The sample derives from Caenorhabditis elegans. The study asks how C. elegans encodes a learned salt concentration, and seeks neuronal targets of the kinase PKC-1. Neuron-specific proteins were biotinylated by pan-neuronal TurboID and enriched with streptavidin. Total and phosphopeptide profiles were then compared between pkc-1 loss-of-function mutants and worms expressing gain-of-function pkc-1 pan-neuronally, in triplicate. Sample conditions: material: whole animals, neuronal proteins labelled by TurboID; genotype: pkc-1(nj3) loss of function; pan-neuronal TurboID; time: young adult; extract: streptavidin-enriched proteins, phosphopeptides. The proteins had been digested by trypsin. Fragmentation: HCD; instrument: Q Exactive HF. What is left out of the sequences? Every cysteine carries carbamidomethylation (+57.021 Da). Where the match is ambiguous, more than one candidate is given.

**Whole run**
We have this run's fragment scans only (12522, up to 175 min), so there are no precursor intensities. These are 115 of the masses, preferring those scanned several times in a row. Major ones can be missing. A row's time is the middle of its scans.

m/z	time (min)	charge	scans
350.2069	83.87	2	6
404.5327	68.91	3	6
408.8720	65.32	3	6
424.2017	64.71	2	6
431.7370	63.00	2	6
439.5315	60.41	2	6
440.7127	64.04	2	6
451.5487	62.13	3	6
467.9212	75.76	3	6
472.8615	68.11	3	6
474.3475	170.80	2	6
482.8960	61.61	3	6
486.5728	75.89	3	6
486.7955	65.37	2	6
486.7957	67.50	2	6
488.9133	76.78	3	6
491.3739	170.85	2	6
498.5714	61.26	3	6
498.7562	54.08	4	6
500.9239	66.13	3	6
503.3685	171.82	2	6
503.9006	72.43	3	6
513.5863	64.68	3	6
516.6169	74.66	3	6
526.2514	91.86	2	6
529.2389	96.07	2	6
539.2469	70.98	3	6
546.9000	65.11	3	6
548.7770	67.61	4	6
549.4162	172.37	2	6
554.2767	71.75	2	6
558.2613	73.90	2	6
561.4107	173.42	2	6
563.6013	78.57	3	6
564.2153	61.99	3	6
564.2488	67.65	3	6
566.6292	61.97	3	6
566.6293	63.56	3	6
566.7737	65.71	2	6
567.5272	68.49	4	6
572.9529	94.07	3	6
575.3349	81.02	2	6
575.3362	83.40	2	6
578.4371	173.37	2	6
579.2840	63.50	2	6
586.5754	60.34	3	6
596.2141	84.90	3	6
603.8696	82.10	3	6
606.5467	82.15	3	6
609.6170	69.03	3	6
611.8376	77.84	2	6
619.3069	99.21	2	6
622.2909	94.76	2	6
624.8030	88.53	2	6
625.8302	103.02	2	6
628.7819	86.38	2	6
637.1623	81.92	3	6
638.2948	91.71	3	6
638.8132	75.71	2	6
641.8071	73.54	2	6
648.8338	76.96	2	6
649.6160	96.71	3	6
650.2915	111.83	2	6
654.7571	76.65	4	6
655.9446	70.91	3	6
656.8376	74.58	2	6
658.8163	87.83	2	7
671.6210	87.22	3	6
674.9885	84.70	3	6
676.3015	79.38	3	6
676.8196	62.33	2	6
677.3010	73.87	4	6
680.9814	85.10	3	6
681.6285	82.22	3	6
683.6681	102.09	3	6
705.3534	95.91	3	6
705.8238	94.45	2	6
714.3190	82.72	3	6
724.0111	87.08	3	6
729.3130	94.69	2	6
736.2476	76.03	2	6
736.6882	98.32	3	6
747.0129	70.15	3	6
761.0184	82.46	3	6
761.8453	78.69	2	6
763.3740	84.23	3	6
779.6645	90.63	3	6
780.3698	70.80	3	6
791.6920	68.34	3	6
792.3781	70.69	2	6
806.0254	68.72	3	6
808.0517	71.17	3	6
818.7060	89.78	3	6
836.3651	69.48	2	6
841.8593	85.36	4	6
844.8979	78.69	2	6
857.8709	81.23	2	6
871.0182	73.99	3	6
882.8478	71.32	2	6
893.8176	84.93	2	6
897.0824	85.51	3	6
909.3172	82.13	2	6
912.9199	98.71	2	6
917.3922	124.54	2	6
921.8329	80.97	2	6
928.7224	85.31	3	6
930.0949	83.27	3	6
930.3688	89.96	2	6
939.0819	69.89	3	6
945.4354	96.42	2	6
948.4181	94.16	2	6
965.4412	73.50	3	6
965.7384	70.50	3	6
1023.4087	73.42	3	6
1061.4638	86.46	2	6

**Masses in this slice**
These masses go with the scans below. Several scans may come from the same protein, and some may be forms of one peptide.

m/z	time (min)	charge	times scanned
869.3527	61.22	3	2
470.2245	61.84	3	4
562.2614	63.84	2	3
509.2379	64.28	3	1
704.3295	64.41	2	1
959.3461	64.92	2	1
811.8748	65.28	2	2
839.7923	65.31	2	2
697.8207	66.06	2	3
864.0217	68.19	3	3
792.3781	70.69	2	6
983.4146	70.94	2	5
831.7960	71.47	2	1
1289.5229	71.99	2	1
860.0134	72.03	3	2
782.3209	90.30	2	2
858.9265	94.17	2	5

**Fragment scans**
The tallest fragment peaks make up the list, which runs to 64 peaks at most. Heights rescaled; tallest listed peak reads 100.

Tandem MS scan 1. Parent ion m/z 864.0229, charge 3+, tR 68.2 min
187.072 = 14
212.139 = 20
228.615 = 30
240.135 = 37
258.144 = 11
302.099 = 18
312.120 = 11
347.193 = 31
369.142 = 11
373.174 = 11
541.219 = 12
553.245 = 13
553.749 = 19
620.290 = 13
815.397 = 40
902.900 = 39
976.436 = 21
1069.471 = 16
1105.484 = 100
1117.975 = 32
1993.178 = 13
Interpreted peaks:
y3: 347.193
y6: 620.290
y10: 1105.484
y10^2+: 553.245
b3: 258.144
b4: 373.174
y17-H3PO4^2+: 902.900
y21-H3PO4^2+: 1117.975
b3-H2O: 240.135
int(GE): 187.072
int(DGE): 302.099
Sequence: ASVDGEESQS(+79.97)TDAKPQEMSADAEK (confidence 30%); else ASVDGEES(+79.97)QSTDAKPQEMSADAEK (confidence 30%); else ASVDGEESQST(+79.97)DAKPQEMSADAEK (confidence 15%); else AS(+79.97)VDGEESQSTDAKPQEMSADAEK (confidence 10%)

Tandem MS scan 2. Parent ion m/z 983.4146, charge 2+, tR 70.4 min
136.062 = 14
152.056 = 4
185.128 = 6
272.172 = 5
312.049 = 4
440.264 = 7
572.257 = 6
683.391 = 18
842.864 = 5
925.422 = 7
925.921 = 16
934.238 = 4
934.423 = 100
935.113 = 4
Interpreted peaks:
y2: 272.172
y4: 440.264
y6: 683.391
y10^2+: 572.257
b2: 185.128
prec-H3PO4^2+: 934.423
Sequence: AILNES(+79.97)DDDDDSRPAPR (confidence 90%)

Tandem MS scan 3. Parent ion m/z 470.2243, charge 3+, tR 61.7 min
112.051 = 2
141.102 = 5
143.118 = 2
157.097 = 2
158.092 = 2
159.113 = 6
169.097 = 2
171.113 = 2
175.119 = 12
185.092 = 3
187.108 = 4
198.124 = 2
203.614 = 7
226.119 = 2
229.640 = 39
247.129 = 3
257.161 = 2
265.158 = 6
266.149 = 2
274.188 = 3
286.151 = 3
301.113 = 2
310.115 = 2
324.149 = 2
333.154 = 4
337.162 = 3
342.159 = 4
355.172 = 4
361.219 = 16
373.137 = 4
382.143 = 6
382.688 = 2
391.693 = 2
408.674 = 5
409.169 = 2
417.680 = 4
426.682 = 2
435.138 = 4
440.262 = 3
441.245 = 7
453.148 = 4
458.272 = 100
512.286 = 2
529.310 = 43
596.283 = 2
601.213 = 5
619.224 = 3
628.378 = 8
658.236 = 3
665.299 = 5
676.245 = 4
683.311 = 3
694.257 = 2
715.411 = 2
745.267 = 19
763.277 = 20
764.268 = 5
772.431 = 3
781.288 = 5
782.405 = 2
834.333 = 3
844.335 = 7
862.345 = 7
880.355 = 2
Interpreted peaks:
y1: 175.119
y2: 274.188
y3: 361.219
y4: 458.272
y4^2+: 229.640
y5: 529.310
y5^2+: 265.158
y6: 628.378
y7: 715.411
y8: 772.431
b2: 286.151
b3: 453.148
b6: 694.257
b7: 781.288
b8: 880.355
y1-NH3: 158.092
y2-NH3: 257.161
y4-H2O: 440.262
y4-NH3: 441.245
y5-NH3: 512.286
b3-H3PO4: 355.172
b3-H2O: 435.138
b5-H2O: 619.224
b5-H2O^2+: 310.115
b6-H3PO4: 596.283
b6-H2O: 676.245
b7-H3PO4: 683.311
b7-H2O: 763.277
b7-NH3: 764.268
b7-H3PO4^2+: 342.159
b7-H2O^2+: 382.143
b8-H2O: 862.345
b8-H3PO4^2+: 391.693
int(AP-CO): 141.102
int(VA-CO): 143.118
int(PS-CO): 157.097
int(SV-CO): 159.113
int(AP): 169.097
int(VA): 171.113
int(PS): 185.092
int(SV): 187.108
Sequence: ERS(+79.97)PSGSVAPSVR (confidence 99%)

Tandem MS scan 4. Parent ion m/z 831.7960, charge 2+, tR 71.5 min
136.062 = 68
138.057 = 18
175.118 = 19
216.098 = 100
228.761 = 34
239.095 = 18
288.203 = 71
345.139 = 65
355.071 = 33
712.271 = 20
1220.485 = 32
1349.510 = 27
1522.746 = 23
Interpreted peaks:
y1: 175.118
y2: 288.203
b2: 216.098
b3: 345.139
y10-H3PO4: 1220.485
y11-H3PO4: 1349.510
Sequence: SQEMS(+79.97)EEDEDDLR (confidence 90%)

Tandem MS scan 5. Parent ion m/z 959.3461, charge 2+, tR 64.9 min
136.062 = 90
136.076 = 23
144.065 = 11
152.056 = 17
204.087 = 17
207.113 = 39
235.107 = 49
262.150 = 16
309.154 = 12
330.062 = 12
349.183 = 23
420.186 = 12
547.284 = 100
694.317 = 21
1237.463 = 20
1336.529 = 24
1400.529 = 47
Interpreted peaks:
y2: 262.150
y3: 349.183
y5: 547.284
y6: 694.317
b2: 235.107
b4: 420.186
y11-H3PO4: 1237.463
y12-H3PO4: 1400.529
a2: 207.113
imm(Y): 136.076
Sequence: YAGQYS(+79.97)DDEDM(+15.99)PTSSR (confidence 90%)

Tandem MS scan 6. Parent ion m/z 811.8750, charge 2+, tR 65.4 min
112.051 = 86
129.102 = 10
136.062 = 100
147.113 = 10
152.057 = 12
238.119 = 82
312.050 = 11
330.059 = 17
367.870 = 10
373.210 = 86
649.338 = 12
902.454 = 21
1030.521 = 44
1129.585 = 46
Interpreted peaks:
y1: 147.113
y3: 373.210
y8: 902.454
y9: 1030.521
y10: 1129.585
y12^2+: 649.338
y1-H2O: 129.102
Sequence: ASS(+79.97)PAVQTNSNIPEK (confidence 75%); else AS(+79.97)SPAVQTNSNIPEK (confidence 15%)

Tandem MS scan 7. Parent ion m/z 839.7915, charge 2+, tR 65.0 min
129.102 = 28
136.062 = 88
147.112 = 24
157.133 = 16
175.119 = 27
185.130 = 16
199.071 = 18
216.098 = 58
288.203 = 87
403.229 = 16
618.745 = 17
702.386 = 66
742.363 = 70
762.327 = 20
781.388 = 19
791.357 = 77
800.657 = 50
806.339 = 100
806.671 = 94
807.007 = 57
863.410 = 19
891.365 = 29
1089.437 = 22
Relative to scan 4, the neutral mass is about 15.99 Da heavier. The peaks in common include that scan's b2, y1 and y2.
Interpreted peaks:
y1: 175.119
y2: 288.203
y3: 403.229
y6: 762.327
y7: 891.365
b2: 216.098
y9-H3PO4: 1089.437
b2-NH3: 199.071
Sequence: SQEM(+15.99)S(+79.97)EEDEDDLR (confidence 99%)

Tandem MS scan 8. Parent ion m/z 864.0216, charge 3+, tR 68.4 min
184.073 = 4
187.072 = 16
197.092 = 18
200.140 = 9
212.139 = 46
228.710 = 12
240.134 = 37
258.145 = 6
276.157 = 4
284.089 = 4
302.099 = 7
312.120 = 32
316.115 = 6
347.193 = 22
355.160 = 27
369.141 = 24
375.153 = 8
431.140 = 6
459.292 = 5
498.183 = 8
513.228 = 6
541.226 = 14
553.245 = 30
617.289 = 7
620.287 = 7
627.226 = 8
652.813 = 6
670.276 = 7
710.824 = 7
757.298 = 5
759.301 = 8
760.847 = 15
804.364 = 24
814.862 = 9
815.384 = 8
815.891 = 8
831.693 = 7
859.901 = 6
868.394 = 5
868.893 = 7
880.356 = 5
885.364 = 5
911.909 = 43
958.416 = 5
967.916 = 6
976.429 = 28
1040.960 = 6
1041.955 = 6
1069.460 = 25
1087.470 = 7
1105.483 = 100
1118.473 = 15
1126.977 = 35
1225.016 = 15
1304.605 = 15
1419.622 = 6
Interpreted peaks:
y2: 276.157
y3: 347.193
y6: 620.287
y10: 1105.483
y10^2+: 553.245
y11^2+: 617.289
y12: 1304.605
y12^2+: 652.813
y14^2+: 760.847
y15^2+: 804.364
y16^2+: 868.394
y17^2+: 911.909
y18^2+: 976.429
y19^2+: 1040.960
y20^2+: 1069.460
y21^2+: 1126.977
y2-H2O: 258.145
y10-H2O: 1087.470
y18-NH3^2+: 967.916
y21-NH3^2+: 1118.473
b3-H3PO4: 240.134
b4-H3PO4: 355.160
b6-H3PO4: 541.226
b8-H3PO4: 757.298
b9-H3PO4: 885.364
int(GE): 187.072
int(AK): 200.140
int(DGE-H2O): 284.089
int(DGE): 302.099
int(GEE): 316.115
int(STDA): 375.153
int(DGEE): 431.140
y16^2+ 13C: 868.893
Sequence: AS(+79.97)VDGEESQSTDAKPQEMSADAEK (confidence 99%)

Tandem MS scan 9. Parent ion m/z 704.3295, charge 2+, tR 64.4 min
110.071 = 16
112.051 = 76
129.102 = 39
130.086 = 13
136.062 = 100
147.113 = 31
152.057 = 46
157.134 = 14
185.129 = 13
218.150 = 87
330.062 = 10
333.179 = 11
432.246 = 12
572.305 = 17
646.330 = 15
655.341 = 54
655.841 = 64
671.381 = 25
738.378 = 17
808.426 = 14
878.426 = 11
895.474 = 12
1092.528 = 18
Interpreted peaks:
y1: 147.113
y2: 218.150
y3: 333.179
y4: 432.246
b2: 185.129
b7: 738.378
y1-H2O: 129.102
y1-NH3: 130.086
y6-H3PO4: 572.305
y8-H3PO4: 808.426
b11-H3PO4: 1092.528
a2: 157.134
prec-H3PO4^2+: 655.341
imm(H): 110.071
prec-H3PO4^2+ 13C: 655.841
Sequence: LAETSHVAS(+79.97)VDAK (confidence 99%)

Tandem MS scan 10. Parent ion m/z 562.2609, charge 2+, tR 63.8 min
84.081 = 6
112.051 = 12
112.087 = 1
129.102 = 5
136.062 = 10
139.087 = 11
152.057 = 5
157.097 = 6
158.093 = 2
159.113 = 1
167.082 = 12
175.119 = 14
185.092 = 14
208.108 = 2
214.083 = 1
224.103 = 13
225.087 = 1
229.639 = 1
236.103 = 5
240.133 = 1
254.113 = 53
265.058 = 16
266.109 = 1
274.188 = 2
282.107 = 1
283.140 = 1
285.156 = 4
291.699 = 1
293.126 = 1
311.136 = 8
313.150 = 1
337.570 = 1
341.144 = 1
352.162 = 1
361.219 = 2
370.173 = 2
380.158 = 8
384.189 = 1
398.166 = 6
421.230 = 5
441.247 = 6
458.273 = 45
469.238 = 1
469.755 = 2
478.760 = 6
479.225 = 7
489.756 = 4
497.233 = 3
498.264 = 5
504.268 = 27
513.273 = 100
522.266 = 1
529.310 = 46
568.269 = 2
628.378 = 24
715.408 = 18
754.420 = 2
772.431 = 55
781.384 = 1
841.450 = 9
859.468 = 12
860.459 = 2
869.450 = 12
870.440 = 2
Relative to scan 3, this peptide measures about 285.14 Da lighter. Recurring here: scan 3's y1, y2, y3, y4, y5, y6, y7 and y8.
Interpreted peaks:
y1: 175.119
y2: 274.188
y3: 361.219
y4: 458.273
y5: 529.310
y6: 628.378
y7: 715.408
y8: 772.431
y9: 859.468
y10^2+: 478.760
b2: 265.058
y1-NH3: 158.093
y4-NH3: 441.247
y8-H2O: 754.420
y9-H2O: 841.450
y9-H2O^2+: 421.230
y10-H2O^2+: 469.755
b2-H3PO4: 167.082
b3-H3PO4: 254.113
b4-H3PO4: 311.136
b5-H3PO4: 398.166
b6-H3PO4: 497.233
b7-H3PO4: 568.269
prec-H3PO4^2+: 513.273
int(PS-CO): 157.097
int(PS): 185.092
imm(R-NH3): 112.087
Sequence: S(+79.97)PSGSVAPSVR (confidence 95%)

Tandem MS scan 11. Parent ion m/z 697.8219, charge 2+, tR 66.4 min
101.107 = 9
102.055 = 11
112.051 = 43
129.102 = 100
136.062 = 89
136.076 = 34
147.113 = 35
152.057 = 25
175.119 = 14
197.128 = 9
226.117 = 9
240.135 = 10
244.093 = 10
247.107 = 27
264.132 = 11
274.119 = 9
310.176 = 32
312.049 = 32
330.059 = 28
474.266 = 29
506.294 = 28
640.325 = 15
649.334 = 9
Interpreted peaks:
y1: 147.113
y2: 310.176
y4: 506.294
y1-H2O: 129.102
b2-NH3: 226.117
a1: 101.107
imm(Y): 136.076
Sequence: KNNTYTS(+79.97)PVYK (confidence 60%); else KNNTY(+79.97)TSPVYK (confidence 10%); else KNNT(+79.97)YTSPVYK (confidence 10%); else KNNTYT(+79.97)SPVYK (confidence 10%)

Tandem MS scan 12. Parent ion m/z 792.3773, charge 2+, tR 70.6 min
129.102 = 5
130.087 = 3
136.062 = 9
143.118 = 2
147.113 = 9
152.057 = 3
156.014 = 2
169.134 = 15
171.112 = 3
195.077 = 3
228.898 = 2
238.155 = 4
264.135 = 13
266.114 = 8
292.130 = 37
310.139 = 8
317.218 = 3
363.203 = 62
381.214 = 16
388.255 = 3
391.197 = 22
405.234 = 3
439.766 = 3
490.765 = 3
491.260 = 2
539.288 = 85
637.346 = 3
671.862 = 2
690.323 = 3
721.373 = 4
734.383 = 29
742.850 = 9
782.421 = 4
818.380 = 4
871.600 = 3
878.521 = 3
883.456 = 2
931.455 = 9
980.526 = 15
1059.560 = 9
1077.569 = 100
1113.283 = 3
Interpreted peaks:
y1: 147.113
y3: 317.218
y4: 388.255
y7: 782.421
y8: 883.456
y9: 980.526
y9^2+: 490.765
y10: 1077.569
y10^2+: 539.288
y12^2+: 637.346
y1-H2O: 129.102
y1-NH3: 130.087
y10-H2O: 1059.560
y13-H3PO4^2+: 671.862
b3-H3PO4: 310.139
int(GL-CO): 143.118
int(GL): 171.112
int(PPTHQE): 690.323
Sequence: (+42.01)-TS(+79.97)PVPPTHQEAGLK (confidence 98%)

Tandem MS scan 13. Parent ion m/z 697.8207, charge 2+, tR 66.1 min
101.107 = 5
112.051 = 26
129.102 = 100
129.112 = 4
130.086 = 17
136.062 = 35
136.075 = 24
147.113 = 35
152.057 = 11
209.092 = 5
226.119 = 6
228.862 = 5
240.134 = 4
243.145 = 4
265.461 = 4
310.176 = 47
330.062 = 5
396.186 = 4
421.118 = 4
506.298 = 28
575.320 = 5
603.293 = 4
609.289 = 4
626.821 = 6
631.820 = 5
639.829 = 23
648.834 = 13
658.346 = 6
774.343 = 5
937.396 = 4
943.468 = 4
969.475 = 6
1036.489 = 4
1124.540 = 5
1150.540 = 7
Interpreted peaks:
y1: 147.113
y2: 310.176
y4: 506.298
y6: 774.343
b2: 243.145
y1-H2O: 129.102
y1-NH3: 130.086
y5-H3PO4: 575.320
b2-NH3: 226.119
b5-H2O: 603.293
b7-H3PO4^2+: 396.186
a1: 101.107
prec-H3PO4^2+: 648.834
imm(Y): 136.075
Sequence: KNNTYTS(+79.97)PVYK (confidence 95%)

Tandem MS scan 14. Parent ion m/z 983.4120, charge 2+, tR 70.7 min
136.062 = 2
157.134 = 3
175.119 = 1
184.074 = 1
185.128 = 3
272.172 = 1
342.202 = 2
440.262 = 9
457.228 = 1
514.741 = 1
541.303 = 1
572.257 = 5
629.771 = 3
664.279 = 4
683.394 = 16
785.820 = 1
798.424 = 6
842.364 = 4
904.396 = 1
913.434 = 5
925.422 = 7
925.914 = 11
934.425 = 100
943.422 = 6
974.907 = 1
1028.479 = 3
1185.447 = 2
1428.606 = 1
The same precursor as scan 2 and at about the same time. The peaks in common include that scan's b2, y2, y4, y6 and y10^2+.
Interpreted peaks:
y1: 175.119
y2: 272.172
y4: 440.262
y6: 683.394
y7: 798.424
y8^2+: 457.228
y9: 1028.479
y9^2+: 514.741
y10^2+: 572.257
y11^2+: 629.771
b2: 185.128
b5: 541.303
y12-H3PO4^2+: 664.279
y14-H3PO4^2+: 785.820
y15-H3PO4^2+: 842.364
b11-H3PO4: 1185.447
b13-H3PO4: 1428.606
a2: 157.134
prec-H3PO4^2+: 934.425
prec-NH3^2+: 974.907
Sequence: AILNES(+79.97)DDDDDSRPAPR (confidence 99%)

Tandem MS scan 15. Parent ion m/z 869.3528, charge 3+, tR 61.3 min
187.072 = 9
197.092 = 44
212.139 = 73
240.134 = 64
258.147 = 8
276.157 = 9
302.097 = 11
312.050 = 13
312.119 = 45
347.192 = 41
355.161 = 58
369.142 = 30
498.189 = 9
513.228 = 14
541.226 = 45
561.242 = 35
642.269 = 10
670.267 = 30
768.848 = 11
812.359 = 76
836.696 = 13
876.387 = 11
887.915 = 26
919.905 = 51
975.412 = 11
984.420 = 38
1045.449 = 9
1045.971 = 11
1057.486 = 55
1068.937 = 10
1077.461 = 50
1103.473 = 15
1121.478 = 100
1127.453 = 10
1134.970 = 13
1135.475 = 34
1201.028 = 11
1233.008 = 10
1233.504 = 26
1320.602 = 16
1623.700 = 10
Compared with scan 8, the neutral mass is about 15.99 Da heavier. The peaks in common include that scan's y2 and y3. Moved by the same mass, divided by the ion's charge: that scan's y10 to 1121.478, y10^2+ to 561.242, y12 to 1320.602, y14^2+ to 768.848, y15^2+ to 812.359.
Interpreted peaks:
y2: 276.157
y3: 347.192
y10: 1121.478
y10^2+: 561.242
y12: 1320.602
y14^2+: 768.848
y15: 1623.700
y15^2+: 812.359
y16^2+: 876.387
y17^2+: 919.905
y18^2+: 984.420
y20^2+: 1077.461
y21^2+: 1134.970
y2-H2O: 258.147
y10-H2O: 1103.473
y18-H2O^2+: 975.412
y20-NH3^2+: 1068.937
b3-H3PO4: 240.134
b4-H3PO4: 355.161
b6-H3PO4: 541.226
b7-H3PO4: 670.267
prec-H3PO4^3+: 836.696
int(GE): 187.072
int(DGE): 302.097
y21^2+ 13C: 1135.475
Sequence: AS(+79.97)VDGEESQSTDAKPQEM(+15.99)SADAEK (confidence 90%)

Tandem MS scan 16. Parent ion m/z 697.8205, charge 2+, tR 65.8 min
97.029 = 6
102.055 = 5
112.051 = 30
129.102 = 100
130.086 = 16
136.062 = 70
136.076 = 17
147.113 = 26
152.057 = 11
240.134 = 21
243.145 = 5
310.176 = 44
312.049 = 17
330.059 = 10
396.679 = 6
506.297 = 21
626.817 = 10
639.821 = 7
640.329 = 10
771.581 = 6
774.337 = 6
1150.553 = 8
Same precursor as scan 13 and at about the same time. Shared peaks include scan 13's b2, y1, y2, y4 and y6.
Interpreted peaks:
y1: 147.113
y2: 310.176
y4: 506.297
y6: 774.337
b2: 243.145
y1-H2O: 129.102
y1-NH3: 130.086
b10-H3PO4: 1150.553
imm(Y): 136.076
Sequence: KNNTYTS(+79.97)PVYK (confidence 80%); else KNNTYT(+79.97)SPVYK (confidence 10%); else KNNT(+79.97)YTSPVYK (confidence 5%)

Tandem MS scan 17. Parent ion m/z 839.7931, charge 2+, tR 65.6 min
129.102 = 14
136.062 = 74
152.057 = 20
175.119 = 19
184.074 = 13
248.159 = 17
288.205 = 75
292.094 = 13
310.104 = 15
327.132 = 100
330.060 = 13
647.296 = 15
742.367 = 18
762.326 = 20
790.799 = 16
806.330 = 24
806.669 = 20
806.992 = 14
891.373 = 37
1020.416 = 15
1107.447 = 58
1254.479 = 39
Same precursor as scan 7. A modification may sit on another residue here, which would move the fragments between the two sites. Recurring here: scan 7's y1, y2, y6 and y7.
Interpreted peaks:
y1: 175.119
y2: 288.205
y5: 647.296
y6: 762.326
y7: 891.373
y8: 1020.416
y9: 1107.447
y10: 1254.479
b3-H3PO4: 327.132
prec-H3PO4^2+: 790.799
Sequence: S(+79.97)QEM(+15.99)SEEDEDDLR (confidence 99%)

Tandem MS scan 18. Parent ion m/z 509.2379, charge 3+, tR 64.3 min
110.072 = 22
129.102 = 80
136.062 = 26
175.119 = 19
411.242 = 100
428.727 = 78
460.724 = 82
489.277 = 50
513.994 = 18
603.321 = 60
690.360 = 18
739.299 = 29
Interpreted peaks:
y1: 175.119
y4: 489.277
y5: 603.321
y6: 690.360
b6: 739.299
Sequence: KLS(+79.97)TDNPSNSNLR (confidence 55%); else KLST(+79.97)DNPSNSNLR (confidence 35%)

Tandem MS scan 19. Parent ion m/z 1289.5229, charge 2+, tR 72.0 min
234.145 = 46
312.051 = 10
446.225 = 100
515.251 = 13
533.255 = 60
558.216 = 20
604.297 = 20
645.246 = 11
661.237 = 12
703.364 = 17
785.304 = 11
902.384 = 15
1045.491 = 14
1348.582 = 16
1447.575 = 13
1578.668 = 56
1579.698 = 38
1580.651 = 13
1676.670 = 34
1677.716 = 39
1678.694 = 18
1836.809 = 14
Interpreted peaks:
y2: 234.145
y4: 446.225
y5: 533.255
y6: 604.297
y7: 703.364
y16: 1676.670
b7: 558.216
b8: 645.246
b11: 902.384
y5-H2O: 515.251
y11-H3PO4: 1045.491
y14-H3PO4: 1348.582
y16-H3PO4: 1578.668
b10-H2O: 785.304
Sequence: GAGDAADSSAVTESSESAS(+79.97)DVASPDSK (confidence 45%); else GAGDAADSSAVTESSES(+79.97)ASDVASPDSK (confidence 35%); else GAGDAADSSAVTESS(+79.97)ESASDVASPDSK (confidence 5%); else none of these (confidence 15%)

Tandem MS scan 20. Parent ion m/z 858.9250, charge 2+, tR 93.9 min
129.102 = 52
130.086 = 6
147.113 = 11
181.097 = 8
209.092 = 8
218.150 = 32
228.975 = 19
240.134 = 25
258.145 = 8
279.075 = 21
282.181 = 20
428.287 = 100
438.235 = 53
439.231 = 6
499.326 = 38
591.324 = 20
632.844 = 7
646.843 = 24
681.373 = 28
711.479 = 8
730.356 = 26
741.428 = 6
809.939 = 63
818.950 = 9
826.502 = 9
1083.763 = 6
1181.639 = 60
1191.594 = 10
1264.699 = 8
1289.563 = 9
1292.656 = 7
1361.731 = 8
Interpreted peaks:
y1: 147.113
y2: 218.150
y4: 428.287
y5: 499.326
y7: 711.479
y8: 826.502
y11: 1181.639
y11^2+: 591.324
y13^2+: 730.356
b2: 258.145
b11: 1289.563
y1-H2O: 129.102
y1-NH3: 130.086
y12-H3PO4^2+: 632.844
y13-H3PO4: 1361.731
y13-H3PO4^2+: 681.373
b2-H2O: 240.134
b4-H3PO4: 438.235
b11-H3PO4: 1191.594
prec-H3PO4^2+: 809.939
int(PT(+79.97)): 279.075
int(APL): 282.181
Sequence: KEPT(+79.97)PEEDLVAPLAK (confidence 99%)

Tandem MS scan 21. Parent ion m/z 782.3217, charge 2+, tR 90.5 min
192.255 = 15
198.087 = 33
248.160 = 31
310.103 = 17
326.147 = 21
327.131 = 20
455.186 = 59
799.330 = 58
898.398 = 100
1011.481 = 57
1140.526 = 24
Interpreted peaks:
y2: 248.160
y6: 799.330
y7: 898.398
y8: 1011.481
y9: 1140.526
b3-H3PO4: 198.087
b4-H3PO4: 326.147
b5-H3PO4: 455.186
Sequence: AGS(+79.97)QEIVCDEFTK (confidence 99%)

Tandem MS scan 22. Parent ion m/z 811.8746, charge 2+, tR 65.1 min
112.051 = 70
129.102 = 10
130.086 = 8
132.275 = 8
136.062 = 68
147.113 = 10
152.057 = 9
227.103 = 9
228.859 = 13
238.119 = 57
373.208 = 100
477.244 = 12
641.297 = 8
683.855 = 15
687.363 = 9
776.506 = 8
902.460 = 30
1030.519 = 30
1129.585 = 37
Interpreted peaks:
y1: 147.113
y3: 373.208
y6: 687.363
y8: 902.460
y9: 1030.519
y10: 1129.585
y1-H2O: 129.102
y1-NH3: 130.086
y13-H3PO4^2+: 683.855
int(PE): 227.103
Sequence: ASS(+79.97)PAVQTNSNIPEK (confidence 98%)

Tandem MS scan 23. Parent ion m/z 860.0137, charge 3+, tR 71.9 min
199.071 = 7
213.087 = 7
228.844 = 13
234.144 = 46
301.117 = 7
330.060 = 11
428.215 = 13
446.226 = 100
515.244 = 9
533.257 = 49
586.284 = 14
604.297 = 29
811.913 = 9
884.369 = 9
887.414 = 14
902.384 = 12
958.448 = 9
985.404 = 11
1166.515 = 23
Interpreted peaks:
y2: 234.144
y4: 446.226
y5: 533.257
y6: 604.297
y9: 985.404
b4: 301.117
b11: 902.384
y4-H2O: 428.215
y5-H2O: 515.244
y6-H2O: 586.284
y9-H3PO4: 887.414
y10-H3PO4: 958.448
b11-H2O: 884.369
int(PD): 213.087
Sequence: GAGDAADSSAVTESSESAS(+79.97)DVASPDSK (confidence 80%); else GAGDAADSSAVTESSESASDVAS(+79.97)PDSK (confidence 5%); else none of these (confidence 15%)

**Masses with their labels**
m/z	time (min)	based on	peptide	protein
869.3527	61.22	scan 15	AS(+79.97)VDGEESQSTDAKPQEM(+15.99)SADAEK	cey-2
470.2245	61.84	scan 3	ERS(+79.97)PSGSVAPSVR	ccar-1
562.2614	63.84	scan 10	S(+79.97)PSGSVAPSVR	ccar-1
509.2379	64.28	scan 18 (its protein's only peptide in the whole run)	KLS(+79.97)TDNPSNSNLR (site uncertain)	lin-49 (rests on one peptide)
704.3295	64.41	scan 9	LAETSHVAS(+79.97)VDAK	CUB domain-containing protein (I2HAF0)
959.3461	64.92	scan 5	YAGQYS(+79.97)DDEDM(+15.99)PTSSR	leo-1
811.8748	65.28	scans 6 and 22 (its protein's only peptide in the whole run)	ASS(+79.97)PAVQTNSNIPEK	stam-1 (rests on one peptide)
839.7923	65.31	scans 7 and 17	SQEM(+15.99)S(+79.97)EEDEDDLR	CUB domain-containing protein (I2HAF0)
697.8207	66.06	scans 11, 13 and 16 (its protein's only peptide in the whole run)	KNNTYTS(+79.97)PVYK	rbm-12 (rests on one peptide)
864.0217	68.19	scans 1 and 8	AS(+79.97)VDGEESQSTDAKPQEMSADAEK	cey-2
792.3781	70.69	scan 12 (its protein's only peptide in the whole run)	(+42.01)-TS(+79.97)PVPPTHQEAGLK	clik-3 (rests on one peptide)
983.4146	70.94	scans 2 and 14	AILNES(+79.97)DDDDDSRPAPR	leo-1
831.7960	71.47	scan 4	SQEMS(+79.97)EEDEDDLR	CUB domain-containing protein (I2HAF0)
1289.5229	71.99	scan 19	GAGDAADSSAVTESSESAS(+79.97)DVASPDSK (site uncertain)	cey-2
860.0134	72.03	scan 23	GAGDAADSSAVTESSESAS(+79.97)DVASPDSK (site uncertain)	cey-2
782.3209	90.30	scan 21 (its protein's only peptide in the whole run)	AGS(+79.97)QEIVCDEFTK	dgk-5 (rests on one peptide)
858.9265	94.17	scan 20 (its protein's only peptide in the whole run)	KEPT(+79.97)PEEDLVAPLAK	erfa-3 (rests on one peptide)

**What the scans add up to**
- Scans 1, 8, 15, 19 and 23: 2 peptides of CSD domain-containing protein (cey-2, P91306). These scans cover residues 162-185 and 205-231 of its 267 residues.
- Scans 2, 5 and 14: 2 peptides of RNA polymerase-associated protein LEO1 (leo-1, Q17431). These scans cover residues 42-58 and 359-374 of its 430 residues.
- Scans 3 and 10: 2 peptides of SAP domain-containing ribonucleoprotein (ccar-1, A0A0S4XR43). These scans cover residues 291-303 of its 1215 residues.
- Scans 4, 7, 9 and 17: 2 peptides of CUB domain-containing protein (CELE_T28D6.5, I2HAF0). These scans cover residues 353-365 and 812-824 of its 824 residues.